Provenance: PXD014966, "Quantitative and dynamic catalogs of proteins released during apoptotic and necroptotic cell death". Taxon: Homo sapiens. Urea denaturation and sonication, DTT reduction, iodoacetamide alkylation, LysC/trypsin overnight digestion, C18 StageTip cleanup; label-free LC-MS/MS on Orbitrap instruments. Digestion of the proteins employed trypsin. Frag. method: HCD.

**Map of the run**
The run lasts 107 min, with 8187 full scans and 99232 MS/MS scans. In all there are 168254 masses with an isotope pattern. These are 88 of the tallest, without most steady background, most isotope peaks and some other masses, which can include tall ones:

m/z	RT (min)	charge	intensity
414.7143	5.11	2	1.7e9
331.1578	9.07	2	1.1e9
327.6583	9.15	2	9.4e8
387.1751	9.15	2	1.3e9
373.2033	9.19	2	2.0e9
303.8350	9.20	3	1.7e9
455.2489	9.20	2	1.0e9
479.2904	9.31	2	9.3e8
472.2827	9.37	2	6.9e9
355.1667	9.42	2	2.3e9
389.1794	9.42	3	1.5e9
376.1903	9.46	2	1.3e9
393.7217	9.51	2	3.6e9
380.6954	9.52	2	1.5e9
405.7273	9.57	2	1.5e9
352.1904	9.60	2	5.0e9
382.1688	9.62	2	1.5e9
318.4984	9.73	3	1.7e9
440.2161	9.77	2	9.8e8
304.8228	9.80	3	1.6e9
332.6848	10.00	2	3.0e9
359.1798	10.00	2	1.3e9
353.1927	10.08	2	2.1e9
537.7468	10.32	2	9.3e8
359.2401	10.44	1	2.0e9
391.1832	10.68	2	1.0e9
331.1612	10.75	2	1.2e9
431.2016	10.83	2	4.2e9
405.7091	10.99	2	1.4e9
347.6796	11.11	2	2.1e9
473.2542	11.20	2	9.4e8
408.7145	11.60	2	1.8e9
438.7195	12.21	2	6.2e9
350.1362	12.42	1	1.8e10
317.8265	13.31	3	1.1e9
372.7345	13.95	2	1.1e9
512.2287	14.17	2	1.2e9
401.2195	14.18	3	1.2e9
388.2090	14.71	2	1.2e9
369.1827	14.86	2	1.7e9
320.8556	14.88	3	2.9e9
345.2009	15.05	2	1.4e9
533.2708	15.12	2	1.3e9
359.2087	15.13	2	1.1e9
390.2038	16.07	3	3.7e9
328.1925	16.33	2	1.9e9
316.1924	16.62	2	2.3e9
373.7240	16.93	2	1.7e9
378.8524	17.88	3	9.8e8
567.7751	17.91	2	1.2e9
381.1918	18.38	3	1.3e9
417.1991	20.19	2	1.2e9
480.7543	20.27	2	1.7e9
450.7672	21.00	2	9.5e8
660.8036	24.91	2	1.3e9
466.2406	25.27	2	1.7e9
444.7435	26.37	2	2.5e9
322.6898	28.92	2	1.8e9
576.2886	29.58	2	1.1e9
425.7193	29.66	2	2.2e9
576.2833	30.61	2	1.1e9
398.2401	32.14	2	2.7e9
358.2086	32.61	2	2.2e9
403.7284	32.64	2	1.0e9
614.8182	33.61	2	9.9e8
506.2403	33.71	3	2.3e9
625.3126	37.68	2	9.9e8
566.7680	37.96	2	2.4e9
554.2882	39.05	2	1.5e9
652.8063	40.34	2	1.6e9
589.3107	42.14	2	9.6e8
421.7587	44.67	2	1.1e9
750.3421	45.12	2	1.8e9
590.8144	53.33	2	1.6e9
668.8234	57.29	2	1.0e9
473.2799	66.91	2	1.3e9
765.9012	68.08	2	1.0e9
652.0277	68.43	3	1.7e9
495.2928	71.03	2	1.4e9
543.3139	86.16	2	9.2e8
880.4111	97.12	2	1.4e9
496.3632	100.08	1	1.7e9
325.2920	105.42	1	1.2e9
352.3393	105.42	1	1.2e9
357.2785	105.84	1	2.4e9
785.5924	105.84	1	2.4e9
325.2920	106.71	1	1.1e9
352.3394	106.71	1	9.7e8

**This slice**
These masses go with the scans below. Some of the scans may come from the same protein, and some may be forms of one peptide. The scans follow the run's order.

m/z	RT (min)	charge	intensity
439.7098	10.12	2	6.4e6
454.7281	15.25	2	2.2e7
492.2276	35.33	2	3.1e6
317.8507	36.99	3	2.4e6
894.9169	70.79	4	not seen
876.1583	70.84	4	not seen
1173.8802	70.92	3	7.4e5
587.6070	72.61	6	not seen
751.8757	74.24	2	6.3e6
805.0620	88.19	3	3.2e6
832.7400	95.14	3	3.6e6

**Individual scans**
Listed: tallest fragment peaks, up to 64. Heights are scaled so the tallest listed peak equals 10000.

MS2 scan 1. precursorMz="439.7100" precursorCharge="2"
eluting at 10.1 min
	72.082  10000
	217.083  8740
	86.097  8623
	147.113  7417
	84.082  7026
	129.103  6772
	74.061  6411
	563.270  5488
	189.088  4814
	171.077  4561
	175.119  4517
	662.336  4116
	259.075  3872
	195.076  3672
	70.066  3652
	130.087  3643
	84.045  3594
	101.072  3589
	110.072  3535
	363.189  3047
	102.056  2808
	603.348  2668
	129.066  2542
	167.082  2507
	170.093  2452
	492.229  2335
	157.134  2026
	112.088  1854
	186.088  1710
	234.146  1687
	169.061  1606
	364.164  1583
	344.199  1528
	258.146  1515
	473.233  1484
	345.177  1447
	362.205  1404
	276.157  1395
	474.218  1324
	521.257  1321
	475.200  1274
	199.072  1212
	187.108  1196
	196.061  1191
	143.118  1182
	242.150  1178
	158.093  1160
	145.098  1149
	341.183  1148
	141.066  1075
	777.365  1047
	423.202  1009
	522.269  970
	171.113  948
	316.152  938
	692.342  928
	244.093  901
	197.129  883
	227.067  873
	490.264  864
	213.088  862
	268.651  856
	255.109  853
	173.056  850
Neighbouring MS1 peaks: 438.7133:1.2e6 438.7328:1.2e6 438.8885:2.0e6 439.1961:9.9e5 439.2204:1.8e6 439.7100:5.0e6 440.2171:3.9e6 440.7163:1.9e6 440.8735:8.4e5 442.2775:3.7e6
Ranking:
1. TDVAESEK - high, 99%
Protein: WASH complex subunit 2A (WASHC2A, Q641Q2) (or a close relative)
Ions assigned:
72.082 → Imm-V
74.061 → a1
84.045 → Imm-E-H2O
84.082 → Imm-K-NH3
102.056 → Imm-E
129.103 → y1-H2O
130.087 → y1-NH3
147.113 → y1
189.088 → a2
199.072 → b2-H2O
217.083 → b2
258.146 → y2-H2O
276.157 → y2
316.152 → b3
345.177 → y3-H2O
363.189 → y3
474.218 → y4-H2O
475.200 → y4-NH3
492.229 → y4
563.270 → y5
662.336 → y6
777.365 → y7

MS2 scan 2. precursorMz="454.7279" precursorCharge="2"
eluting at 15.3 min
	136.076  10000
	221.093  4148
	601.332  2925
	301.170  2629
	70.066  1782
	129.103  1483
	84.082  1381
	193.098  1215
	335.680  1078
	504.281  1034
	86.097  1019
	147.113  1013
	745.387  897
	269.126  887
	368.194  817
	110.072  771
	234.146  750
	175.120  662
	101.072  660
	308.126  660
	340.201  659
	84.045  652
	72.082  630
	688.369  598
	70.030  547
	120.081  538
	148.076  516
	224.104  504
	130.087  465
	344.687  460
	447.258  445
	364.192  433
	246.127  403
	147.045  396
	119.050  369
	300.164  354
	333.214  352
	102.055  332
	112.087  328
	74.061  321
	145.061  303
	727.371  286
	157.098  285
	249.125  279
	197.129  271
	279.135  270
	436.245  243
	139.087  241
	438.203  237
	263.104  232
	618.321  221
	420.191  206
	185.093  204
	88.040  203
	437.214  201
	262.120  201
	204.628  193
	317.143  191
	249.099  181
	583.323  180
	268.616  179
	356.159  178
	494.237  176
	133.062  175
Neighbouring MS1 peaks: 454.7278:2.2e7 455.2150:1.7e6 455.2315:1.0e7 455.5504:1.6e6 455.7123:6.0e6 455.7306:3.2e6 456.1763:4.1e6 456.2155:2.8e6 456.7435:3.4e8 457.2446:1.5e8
Ranking:
1. YGSPGNVSK - high, 99%
Protein: Importin-7 (IPO7, O95373)
Ions assigned:
70.066 → Imm-P
72.082 → Imm-V
84.082 → Imm-K-NH3
129.103 → y1-H2O
130.087 → y1-NH3
136.076 → Imm-Y
145.061 → int GS
147.113 → y1
157.098 → int SP-CO
185.093 → int SP
193.098 → a2
221.093 → b2
234.146 → y2
269.126 → int PGN
301.170 → y6^2+
308.126 → b3
333.214 → y3
335.680 → y7-H2O^2+
344.687 → y7^2+
356.159 → int SPGN
364.192 → y8-H2O^2+
368.194 → int PGNV
447.258 → y4
504.281 → y5
583.323 → y6-H2O
601.332 → y6
688.369 → y7
727.371 → y8-H2O
745.387 → y8

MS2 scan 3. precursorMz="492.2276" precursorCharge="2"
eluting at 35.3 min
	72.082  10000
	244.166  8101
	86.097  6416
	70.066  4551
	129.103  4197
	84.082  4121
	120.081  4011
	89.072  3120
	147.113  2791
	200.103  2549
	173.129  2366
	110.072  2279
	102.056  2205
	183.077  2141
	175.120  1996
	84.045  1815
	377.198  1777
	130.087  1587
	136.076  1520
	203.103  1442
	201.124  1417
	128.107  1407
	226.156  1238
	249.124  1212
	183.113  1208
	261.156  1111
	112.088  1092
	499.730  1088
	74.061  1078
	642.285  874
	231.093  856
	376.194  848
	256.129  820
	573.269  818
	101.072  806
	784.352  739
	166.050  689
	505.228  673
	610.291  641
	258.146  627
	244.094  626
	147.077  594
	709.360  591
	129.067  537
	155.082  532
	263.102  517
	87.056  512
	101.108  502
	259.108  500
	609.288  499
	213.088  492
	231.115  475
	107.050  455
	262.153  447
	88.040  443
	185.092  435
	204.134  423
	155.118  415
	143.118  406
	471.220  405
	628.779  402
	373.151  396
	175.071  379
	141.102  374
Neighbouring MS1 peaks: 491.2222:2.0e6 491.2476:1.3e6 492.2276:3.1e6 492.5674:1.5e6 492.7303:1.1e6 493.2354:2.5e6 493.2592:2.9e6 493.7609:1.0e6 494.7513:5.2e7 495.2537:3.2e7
Ranking:
1. AQFDYDPK - fairly high, 90%
Protein: 55 kDa erythrocyte membrane protein (MPP1, Q00013)
Ions assigned:
70.066 → Imm-P
84.045 → Imm-Q-NH3
84.082 → Imm-K-NH3
88.040 → Imm-D
101.072 → Imm-Q
101.108 → Imm-K
120.081 → Imm-F
129.103 → y1-H2O
130.087 → y1-NH3
136.076 → Imm-Y
147.113 → y1
183.077 → b2-NH3
200.103 → b2
226.156 → y2-H2O
244.166 → y2
505.228 → y4-NH3
784.352 → y6

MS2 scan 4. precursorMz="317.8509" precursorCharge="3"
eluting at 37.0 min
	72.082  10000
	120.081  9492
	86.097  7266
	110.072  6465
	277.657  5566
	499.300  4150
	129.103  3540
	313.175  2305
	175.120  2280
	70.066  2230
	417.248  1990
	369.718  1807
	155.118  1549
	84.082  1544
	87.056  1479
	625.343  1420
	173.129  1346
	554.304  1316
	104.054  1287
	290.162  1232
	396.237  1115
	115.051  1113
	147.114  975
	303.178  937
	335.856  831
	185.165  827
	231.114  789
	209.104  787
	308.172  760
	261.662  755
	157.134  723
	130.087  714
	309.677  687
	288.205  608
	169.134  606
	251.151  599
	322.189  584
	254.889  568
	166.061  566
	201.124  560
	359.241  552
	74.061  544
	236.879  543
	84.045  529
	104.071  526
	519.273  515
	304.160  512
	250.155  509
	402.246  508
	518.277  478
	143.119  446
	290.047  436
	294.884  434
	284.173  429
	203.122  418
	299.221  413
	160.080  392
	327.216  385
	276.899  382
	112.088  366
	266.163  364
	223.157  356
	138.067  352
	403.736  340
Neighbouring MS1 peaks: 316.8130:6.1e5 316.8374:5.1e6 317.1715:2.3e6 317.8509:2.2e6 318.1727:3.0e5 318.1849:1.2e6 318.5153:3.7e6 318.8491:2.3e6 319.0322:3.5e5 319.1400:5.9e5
Ranking:
1. GGVLAHLER - high, 99%
Protein: Centromere protein O (CENPO, Q9BU64)
Ions assigned:
72.082 → Imm-V
84.045 → Imm-E-H2O
86.097 → Imm-L/I
87.056 → a2
110.072 → Imm-H
112.088 → Imm-R-NH3
115.051 → b2
175.120 → y1
209.104 → int AH
223.157 → int HL-CO
251.151 → int HL
277.657 → y4^2+
304.160 → y2
313.175 → y5^2+
322.189 → int LAH
369.718 → y6^2+
417.248 → y3
554.304 → y4
625.343 → y5

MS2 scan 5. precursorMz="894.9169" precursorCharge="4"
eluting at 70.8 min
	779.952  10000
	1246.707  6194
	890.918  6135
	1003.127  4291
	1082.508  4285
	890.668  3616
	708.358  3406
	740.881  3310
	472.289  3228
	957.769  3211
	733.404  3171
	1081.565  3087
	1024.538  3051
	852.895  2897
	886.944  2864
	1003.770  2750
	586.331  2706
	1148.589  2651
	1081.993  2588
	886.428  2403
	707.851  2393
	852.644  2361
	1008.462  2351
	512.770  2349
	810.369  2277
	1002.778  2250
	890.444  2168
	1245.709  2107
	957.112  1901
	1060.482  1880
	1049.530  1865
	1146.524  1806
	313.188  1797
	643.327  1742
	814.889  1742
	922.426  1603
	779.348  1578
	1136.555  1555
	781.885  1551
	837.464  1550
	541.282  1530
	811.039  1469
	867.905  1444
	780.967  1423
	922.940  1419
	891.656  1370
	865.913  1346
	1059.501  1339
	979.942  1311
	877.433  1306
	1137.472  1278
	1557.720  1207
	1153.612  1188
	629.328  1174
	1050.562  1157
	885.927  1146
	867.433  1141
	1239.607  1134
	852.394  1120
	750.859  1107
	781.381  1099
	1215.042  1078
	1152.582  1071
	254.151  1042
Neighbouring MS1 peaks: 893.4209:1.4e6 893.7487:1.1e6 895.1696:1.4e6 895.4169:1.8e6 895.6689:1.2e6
Ranking:
1. GLTEGLHGFHVHEFGDNTAGC[Carbamidomethyl]TSAGPH[Carbamidomethyl]FNPLSR - medium, 75%
Protein: Superoxide dismutase [Cu-Zn] (SOD1, P00441), if the peptide is right
Ions assigned:
254.151 → b3-H2O
472.289 → y4
512.770 → y8^2+
541.282 → y9^2+
586.331 → y5
643.327 → b12^2+
707.851 → b13^2+
708.358 → b7
733.404 → y6
750.859 → y13^2+
781.381 → b14^2+
781.885 → b14^2+ 13C
810.369 → y22^3+
814.889 → y15^2+
852.394 → y31^4+
852.644 → y31^4+ 13C
852.895 → y31^4+ 13C2
890.668 → precursor-NH3^4+
890.918 → precursor-NH3^4+ 13C
922.426 → y17^2+
957.112 → y26^3+
979.942 → y18^2+
1002.778 → y27^3+
1008.462 → y19^2+
1024.538 → y8
1049.530 → b10
1059.501 → y29^3+
1081.565 → y9
1081.993 → y20^2+
1146.524 → y21^2+
1148.589 → b11
1152.582 → y10
1215.042 → y22^2+
1239.607 → y11
1557.720 → y14

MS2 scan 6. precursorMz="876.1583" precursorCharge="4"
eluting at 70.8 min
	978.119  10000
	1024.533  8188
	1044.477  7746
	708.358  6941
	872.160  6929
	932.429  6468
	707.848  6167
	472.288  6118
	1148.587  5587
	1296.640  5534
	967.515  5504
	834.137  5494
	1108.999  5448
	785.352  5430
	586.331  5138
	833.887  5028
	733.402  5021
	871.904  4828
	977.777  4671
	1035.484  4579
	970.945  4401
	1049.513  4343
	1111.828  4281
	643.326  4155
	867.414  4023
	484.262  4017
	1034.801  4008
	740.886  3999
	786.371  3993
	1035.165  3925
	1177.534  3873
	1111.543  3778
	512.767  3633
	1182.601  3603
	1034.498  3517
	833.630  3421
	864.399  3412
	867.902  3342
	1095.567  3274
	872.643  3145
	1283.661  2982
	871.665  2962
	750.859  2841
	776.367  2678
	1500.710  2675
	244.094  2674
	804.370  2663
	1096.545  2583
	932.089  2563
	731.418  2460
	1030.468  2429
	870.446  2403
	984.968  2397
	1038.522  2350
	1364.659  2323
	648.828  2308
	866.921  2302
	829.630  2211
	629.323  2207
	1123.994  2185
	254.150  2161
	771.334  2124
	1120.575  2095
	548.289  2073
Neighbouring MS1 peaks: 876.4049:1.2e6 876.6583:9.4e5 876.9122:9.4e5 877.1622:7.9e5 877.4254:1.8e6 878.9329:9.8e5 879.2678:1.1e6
Ranking:
1. GLTEGLHGFHVHEFGD[Dehydrated]NTAGC[Carbamidomethyl]TSAGPHFNPLSR - low, 50%
2. GLTEGLHGFHVHEFGDNT[Dehydrated]AGC[Carbamidomethyl]TSAGPHFNPLSR - very low, 35%
Positional isomers that this scan does not fully resolve.
Protein: Superoxide dismutase [Cu-Zn] (SOD1, P00441)
Ions assigned, taking the likeliest candidate:
254.150 → b3-H2O
472.288 → y4
484.262 → y8^2+
512.767 → y9^2+
548.289 → y10^2+
586.331 → y5
643.326 → b12^2+
707.848 → b13^2+
708.358 → b7
733.402 → y6
750.859 → y14^2+
785.352 → y22^3+
786.371 → y15^2+
833.630 → y31^4+
833.887 → y31^4+ 13C
834.137 → y31^4+ 13C2
870.446 → y7
871.665 → precursor-H2O^4+
871.904 → precursor-NH3^4+
872.160 → precursor-NH3^4+ 13C
932.089 → y26^3+
932.429 → y26^3+ 13C
967.515 → y8
970.945 → y19^2+
977.777 → y27^3+
978.119 → y27^3+ 13C
1024.533 → y9
1034.498 → y29^3+
1035.484 → y20-H2O^2+
1044.477 → y20^2+
1049.513 → b10
1095.567 → y10
1108.999 → y21^2+
1148.587 → b11
1177.534 → y22^2+
1182.601 → y11
1283.661 → y12
1500.710 → y14

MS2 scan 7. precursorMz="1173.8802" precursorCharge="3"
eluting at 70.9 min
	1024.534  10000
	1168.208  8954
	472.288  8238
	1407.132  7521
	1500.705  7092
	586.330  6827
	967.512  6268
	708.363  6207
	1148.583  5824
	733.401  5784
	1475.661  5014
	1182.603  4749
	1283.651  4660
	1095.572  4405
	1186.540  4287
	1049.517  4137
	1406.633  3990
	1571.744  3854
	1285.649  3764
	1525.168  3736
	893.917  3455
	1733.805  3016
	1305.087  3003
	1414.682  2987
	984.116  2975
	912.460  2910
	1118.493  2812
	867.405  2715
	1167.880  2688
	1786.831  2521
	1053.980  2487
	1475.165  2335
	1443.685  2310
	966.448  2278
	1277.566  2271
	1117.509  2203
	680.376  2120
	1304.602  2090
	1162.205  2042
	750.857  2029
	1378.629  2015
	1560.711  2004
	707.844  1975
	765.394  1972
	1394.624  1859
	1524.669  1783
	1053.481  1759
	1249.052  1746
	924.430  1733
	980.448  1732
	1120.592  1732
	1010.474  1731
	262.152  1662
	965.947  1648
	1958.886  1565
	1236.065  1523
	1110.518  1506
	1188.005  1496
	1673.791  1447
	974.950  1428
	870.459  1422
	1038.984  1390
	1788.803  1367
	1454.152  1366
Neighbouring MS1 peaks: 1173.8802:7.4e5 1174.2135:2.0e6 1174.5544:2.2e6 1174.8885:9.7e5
Ranking:
1. GLTEGLHGFHVHEFGDNTAGC[Carbamidomethyl]TSAGPHFNPLSR - high, 99%
Protein: Superoxide dismutase [Cu-Zn] (SOD1, P00441)
Ions assigned:
262.152 → y2
472.288 → y4
586.330 → y5
680.376 → a7
707.844 → b13^2+
708.363 → b7
733.401 → y6
750.857 → y14^2+
765.394 → b8
867.405 → b16^2+
870.459 → y7
893.917 → y17^2+
912.460 → b9
924.430 → b17^2+
965.947 → b18-H2O^2+
966.448 → b18-NH3^2+
967.512 → y8
974.950 → b18^2+
1010.474 → b19^2+
1024.534 → y9
1038.984 → b20^2+
1049.517 → b10
1053.481 → y20^2+
1053.980 → y20^2+ 13C
1095.572 → y10
1120.592 → a11
1148.583 → b11
1167.880 → precursor-H2O^3+
1168.208 → precursor-NH3^3+
1182.603 → y11
1186.540 → y22^2+
1236.065 → y23^2+
1283.651 → y12
1285.649 → b12
1304.602 → y24^2+
1406.633 → y26^2+
1407.132 → y26^2+ 13C
1414.682 → b13
1443.685 → y13
1475.165 → y27^2+
1475.661 → y27^2+ 13C
1500.705 → y14
1524.669 → b29^2+
1525.168 → b29^2+ 13C
1571.744 → y15
1733.805 → b16
1786.831 → y17
1958.886 → y19

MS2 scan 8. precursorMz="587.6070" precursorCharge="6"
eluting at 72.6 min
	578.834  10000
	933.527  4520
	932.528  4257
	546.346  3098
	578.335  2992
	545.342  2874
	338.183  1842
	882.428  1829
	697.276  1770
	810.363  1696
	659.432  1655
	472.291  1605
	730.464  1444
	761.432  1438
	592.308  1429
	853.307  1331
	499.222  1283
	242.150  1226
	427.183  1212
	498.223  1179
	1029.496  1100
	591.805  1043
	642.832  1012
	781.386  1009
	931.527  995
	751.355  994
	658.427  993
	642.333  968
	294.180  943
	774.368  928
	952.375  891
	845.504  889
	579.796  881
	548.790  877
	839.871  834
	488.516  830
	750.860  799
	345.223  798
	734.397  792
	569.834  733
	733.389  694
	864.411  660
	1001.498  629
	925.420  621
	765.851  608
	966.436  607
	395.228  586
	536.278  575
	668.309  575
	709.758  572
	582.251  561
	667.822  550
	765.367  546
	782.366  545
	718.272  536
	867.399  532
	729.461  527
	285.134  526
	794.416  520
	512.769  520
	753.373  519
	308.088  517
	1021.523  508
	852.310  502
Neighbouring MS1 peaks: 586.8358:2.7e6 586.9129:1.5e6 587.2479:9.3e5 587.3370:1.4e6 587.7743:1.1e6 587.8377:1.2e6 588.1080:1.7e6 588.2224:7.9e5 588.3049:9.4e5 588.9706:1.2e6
Against scan 7, this peptide measures about 0.98 Da heavier. Recurring here: scan 7's b16^2+ and y4. Moved by the same mass, divided by the ion's charge: that scan's y6 to 734.397, y14^2+ to 751.355.
Ranking:
1. GLTEGLHGFHVHEFGDNTAGC[Carbamidomethyl]TSAGPHFN[Deamidated]PLSR - low, 55%
Protein: Superoxide dismutase [Cu-Zn] (SOD1, P00441), if the peptide is right
Ions assigned:
472.291 → y4
548.790 → y10^2+
592.308 → y11^2+
642.832 → y12^2+
734.397 → y6
751.355 → y14^2+
781.386 → b14^2+
867.399 → b16^2+
966.436 → b18-NH3^2+

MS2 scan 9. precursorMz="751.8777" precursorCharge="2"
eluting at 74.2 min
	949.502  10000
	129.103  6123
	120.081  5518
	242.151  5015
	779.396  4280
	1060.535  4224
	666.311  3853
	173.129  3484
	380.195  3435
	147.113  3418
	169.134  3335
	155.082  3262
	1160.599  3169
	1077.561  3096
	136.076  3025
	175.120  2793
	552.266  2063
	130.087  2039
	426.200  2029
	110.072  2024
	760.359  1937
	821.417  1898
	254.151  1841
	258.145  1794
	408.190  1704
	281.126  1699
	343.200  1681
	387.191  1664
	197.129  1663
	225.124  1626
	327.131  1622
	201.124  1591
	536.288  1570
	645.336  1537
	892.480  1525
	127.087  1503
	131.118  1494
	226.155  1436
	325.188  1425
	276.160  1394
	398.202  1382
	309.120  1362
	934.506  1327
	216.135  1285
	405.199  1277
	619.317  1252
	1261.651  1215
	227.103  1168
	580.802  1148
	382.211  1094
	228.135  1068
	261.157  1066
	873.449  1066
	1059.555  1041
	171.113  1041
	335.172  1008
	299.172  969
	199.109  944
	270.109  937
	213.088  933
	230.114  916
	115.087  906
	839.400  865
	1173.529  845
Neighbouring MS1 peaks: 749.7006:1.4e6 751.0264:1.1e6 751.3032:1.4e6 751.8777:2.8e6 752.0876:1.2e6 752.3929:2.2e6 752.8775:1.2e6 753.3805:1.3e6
Ranking:
1. GDGPVQGIINFEQ[Deamidated]K - high, 98%
Protein: Superoxide dismutase [Cu-Zn] (SOD1, P00441)
Ions assigned:
120.081 → Imm-F
129.103 → y1-H2O
130.087 → y1-NH3
147.113 → y1
254.151 → int GPV
258.145 → y2-H2O
270.109 → int DGP
276.160 → y2
299.172 → int QGI
309.120 → b4-H2O
325.188 → int PVQ
327.131 → b4
382.211 → int GPVQ
387.191 → y3-H2O
398.202 → a5
405.199 → y3
408.190 → b5-H2O
426.200 → b5
552.266 → y4
666.311 → y5
779.396 → y6
892.480 → y7
949.502 → y8
1059.555 → y9-H2O
1060.535 → y9-NH3
1077.561 → y9

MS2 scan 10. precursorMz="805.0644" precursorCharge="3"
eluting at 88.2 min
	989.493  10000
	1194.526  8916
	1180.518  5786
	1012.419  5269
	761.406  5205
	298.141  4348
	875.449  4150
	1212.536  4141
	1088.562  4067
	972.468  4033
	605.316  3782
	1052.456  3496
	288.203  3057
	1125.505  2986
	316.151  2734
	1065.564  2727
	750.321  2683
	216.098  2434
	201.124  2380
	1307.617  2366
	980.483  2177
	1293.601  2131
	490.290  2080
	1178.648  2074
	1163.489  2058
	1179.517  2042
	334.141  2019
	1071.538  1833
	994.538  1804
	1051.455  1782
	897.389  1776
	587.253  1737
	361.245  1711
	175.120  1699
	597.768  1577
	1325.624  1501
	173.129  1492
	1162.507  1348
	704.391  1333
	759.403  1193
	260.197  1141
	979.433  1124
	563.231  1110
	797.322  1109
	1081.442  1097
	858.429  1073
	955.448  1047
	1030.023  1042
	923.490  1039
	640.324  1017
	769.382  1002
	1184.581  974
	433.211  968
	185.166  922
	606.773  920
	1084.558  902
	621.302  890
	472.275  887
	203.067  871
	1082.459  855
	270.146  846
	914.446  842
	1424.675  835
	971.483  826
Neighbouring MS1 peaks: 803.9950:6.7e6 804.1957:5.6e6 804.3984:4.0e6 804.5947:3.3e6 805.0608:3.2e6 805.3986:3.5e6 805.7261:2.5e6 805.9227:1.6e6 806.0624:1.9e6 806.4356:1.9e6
Ranking:
1. SQYAHYFDLSLVNNGVDETLK - high, 99%
Protein: 55 kDa erythrocyte membrane protein (MPP1, Q00013)
Ions assigned:
173.129 → int LS-CO
201.124 → int LS
216.098 → b2
260.197 → y2
298.141 → int DLS-H2O
316.151 → int DLS
361.245 → y3
472.275 → y4-H2O
490.290 → y4
563.231 → int HYFD
587.253 → b5
597.768 → b10-H2O^2+
605.316 → y5
606.773 → b10^2+
704.391 → y6
750.321 → b6
761.406 → y7
858.429 → y8-NH3
875.449 → y8
897.389 → b7
971.483 → y9-H2O
972.468 → y9-NH3
989.493 → y9
1012.419 → b8
1071.538 → y10-NH3
1088.562 → y10
1125.505 → b9
1194.526 → b10-H2O
1212.536 → b10
1307.617 → b11-H2O
1325.624 → b11

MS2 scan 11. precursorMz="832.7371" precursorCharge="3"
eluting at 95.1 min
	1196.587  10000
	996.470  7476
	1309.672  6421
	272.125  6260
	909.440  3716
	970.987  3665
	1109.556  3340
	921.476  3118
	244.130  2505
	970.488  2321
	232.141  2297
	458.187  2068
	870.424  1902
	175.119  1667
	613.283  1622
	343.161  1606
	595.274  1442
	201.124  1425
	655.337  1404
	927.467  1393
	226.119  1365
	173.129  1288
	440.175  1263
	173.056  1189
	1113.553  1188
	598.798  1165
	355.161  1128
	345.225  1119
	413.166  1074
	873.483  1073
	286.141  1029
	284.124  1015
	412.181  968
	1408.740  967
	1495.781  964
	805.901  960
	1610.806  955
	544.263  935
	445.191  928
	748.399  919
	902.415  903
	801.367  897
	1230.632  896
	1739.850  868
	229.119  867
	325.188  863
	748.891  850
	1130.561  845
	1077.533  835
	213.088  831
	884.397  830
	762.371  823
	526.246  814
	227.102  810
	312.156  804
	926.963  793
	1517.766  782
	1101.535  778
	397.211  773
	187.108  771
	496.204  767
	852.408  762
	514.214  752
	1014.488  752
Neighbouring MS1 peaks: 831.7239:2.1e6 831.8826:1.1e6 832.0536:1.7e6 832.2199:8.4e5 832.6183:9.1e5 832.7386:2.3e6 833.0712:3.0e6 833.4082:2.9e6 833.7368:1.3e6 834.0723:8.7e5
Ranking:
1. DGVADVSIEDSVISLSGD[Dehydrated]HC[Carbamidomethyl]IIGR - fairly high, 85%
Protein: Superoxide dismutase [Cu-Zn] (SOD1, P00441)
Ions assigned:
173.056 → b2
173.129 → int SI-CO
175.119 → y1
187.108 → int VS
201.124 → int SI
232.141 → y2
244.130 → a3
272.125 → b3
286.141 → int VAD
343.161 → b4
345.225 → y3
355.161 → int LSGD[Dehydrated]
440.175 → b5-H2O
445.191 → int SIED
458.187 → b5
598.798 → y11^2+
655.337 → y12^2+
748.399 → y14^2+
805.901 → y15^2+
852.408 → y7
870.424 → y16^2+
909.440 → y8
926.963 → y17^2+
927.467 → y17^2+ 13C
970.488 → y18^2+
970.987 → y18^2+ 13C
996.470 → y9
1077.533 → y20^2+
1109.556 → y10
1196.587 → y11
1309.672 → y12
1408.740 → y13
1495.781 → y14
1610.806 → y15
1739.850 → y16

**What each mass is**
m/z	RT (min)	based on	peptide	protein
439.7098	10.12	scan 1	TDVAESEK	WASHC2A (or a close relative)
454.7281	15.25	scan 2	YGSPGNVSK	IPO7
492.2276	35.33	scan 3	AQFDYDPK	MPP1
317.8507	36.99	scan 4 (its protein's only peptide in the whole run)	GGVLAHLER	CENPO (rests on one peptide)
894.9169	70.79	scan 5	GLTEGLHGFHVHEFGDNTAGC[Carbamidomethyl]TSAGPH[Carbamidomethyl]FNPLSR (uncertain)	SOD1, if the peptide is right
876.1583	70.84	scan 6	GLTEGLHGFHVHEFGD[Dehydrated]NTAGC[Carbamidomethyl]TSAGPHFNPLSR (site uncertain)	SOD1
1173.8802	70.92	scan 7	GLTEGLHGFHVHEFGDNTAGC[Carbamidomethyl]TSAGPHFNPLSR	SOD1
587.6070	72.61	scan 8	GLTEGLHGFHVHEFGDNTAGC[Carbamidomethyl]TSAGPHFN[Deamidated]PLSR (uncertain)	SOD1, if the peptide is right
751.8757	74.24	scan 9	GDGPVQGIINFEQ[Deamidated]K	SOD1
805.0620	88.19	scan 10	SQYAHYFDLSLVNNGVDETLK	MPP1
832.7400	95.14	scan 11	DGVADVSIEDSVISLSGD[Dehydrated]HC[Carbamidomethyl]IIGR	SOD1

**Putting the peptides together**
- Scans 3 and 10: 2 peptides of 55 kDa erythrocyte membrane protein (MPP1, Q00013). These scans cover residues 165-172 and 424-444 of its 466 residues.
- Scans 6, 7, 9 and 11: 3 peptides of Superoxide dismutase [Cu-Zn] (SOD1, P00441). These scans cover residues 11-24, 38-70 and 93-116 of its 154 residues. Scans 5 and 8 may belong here too.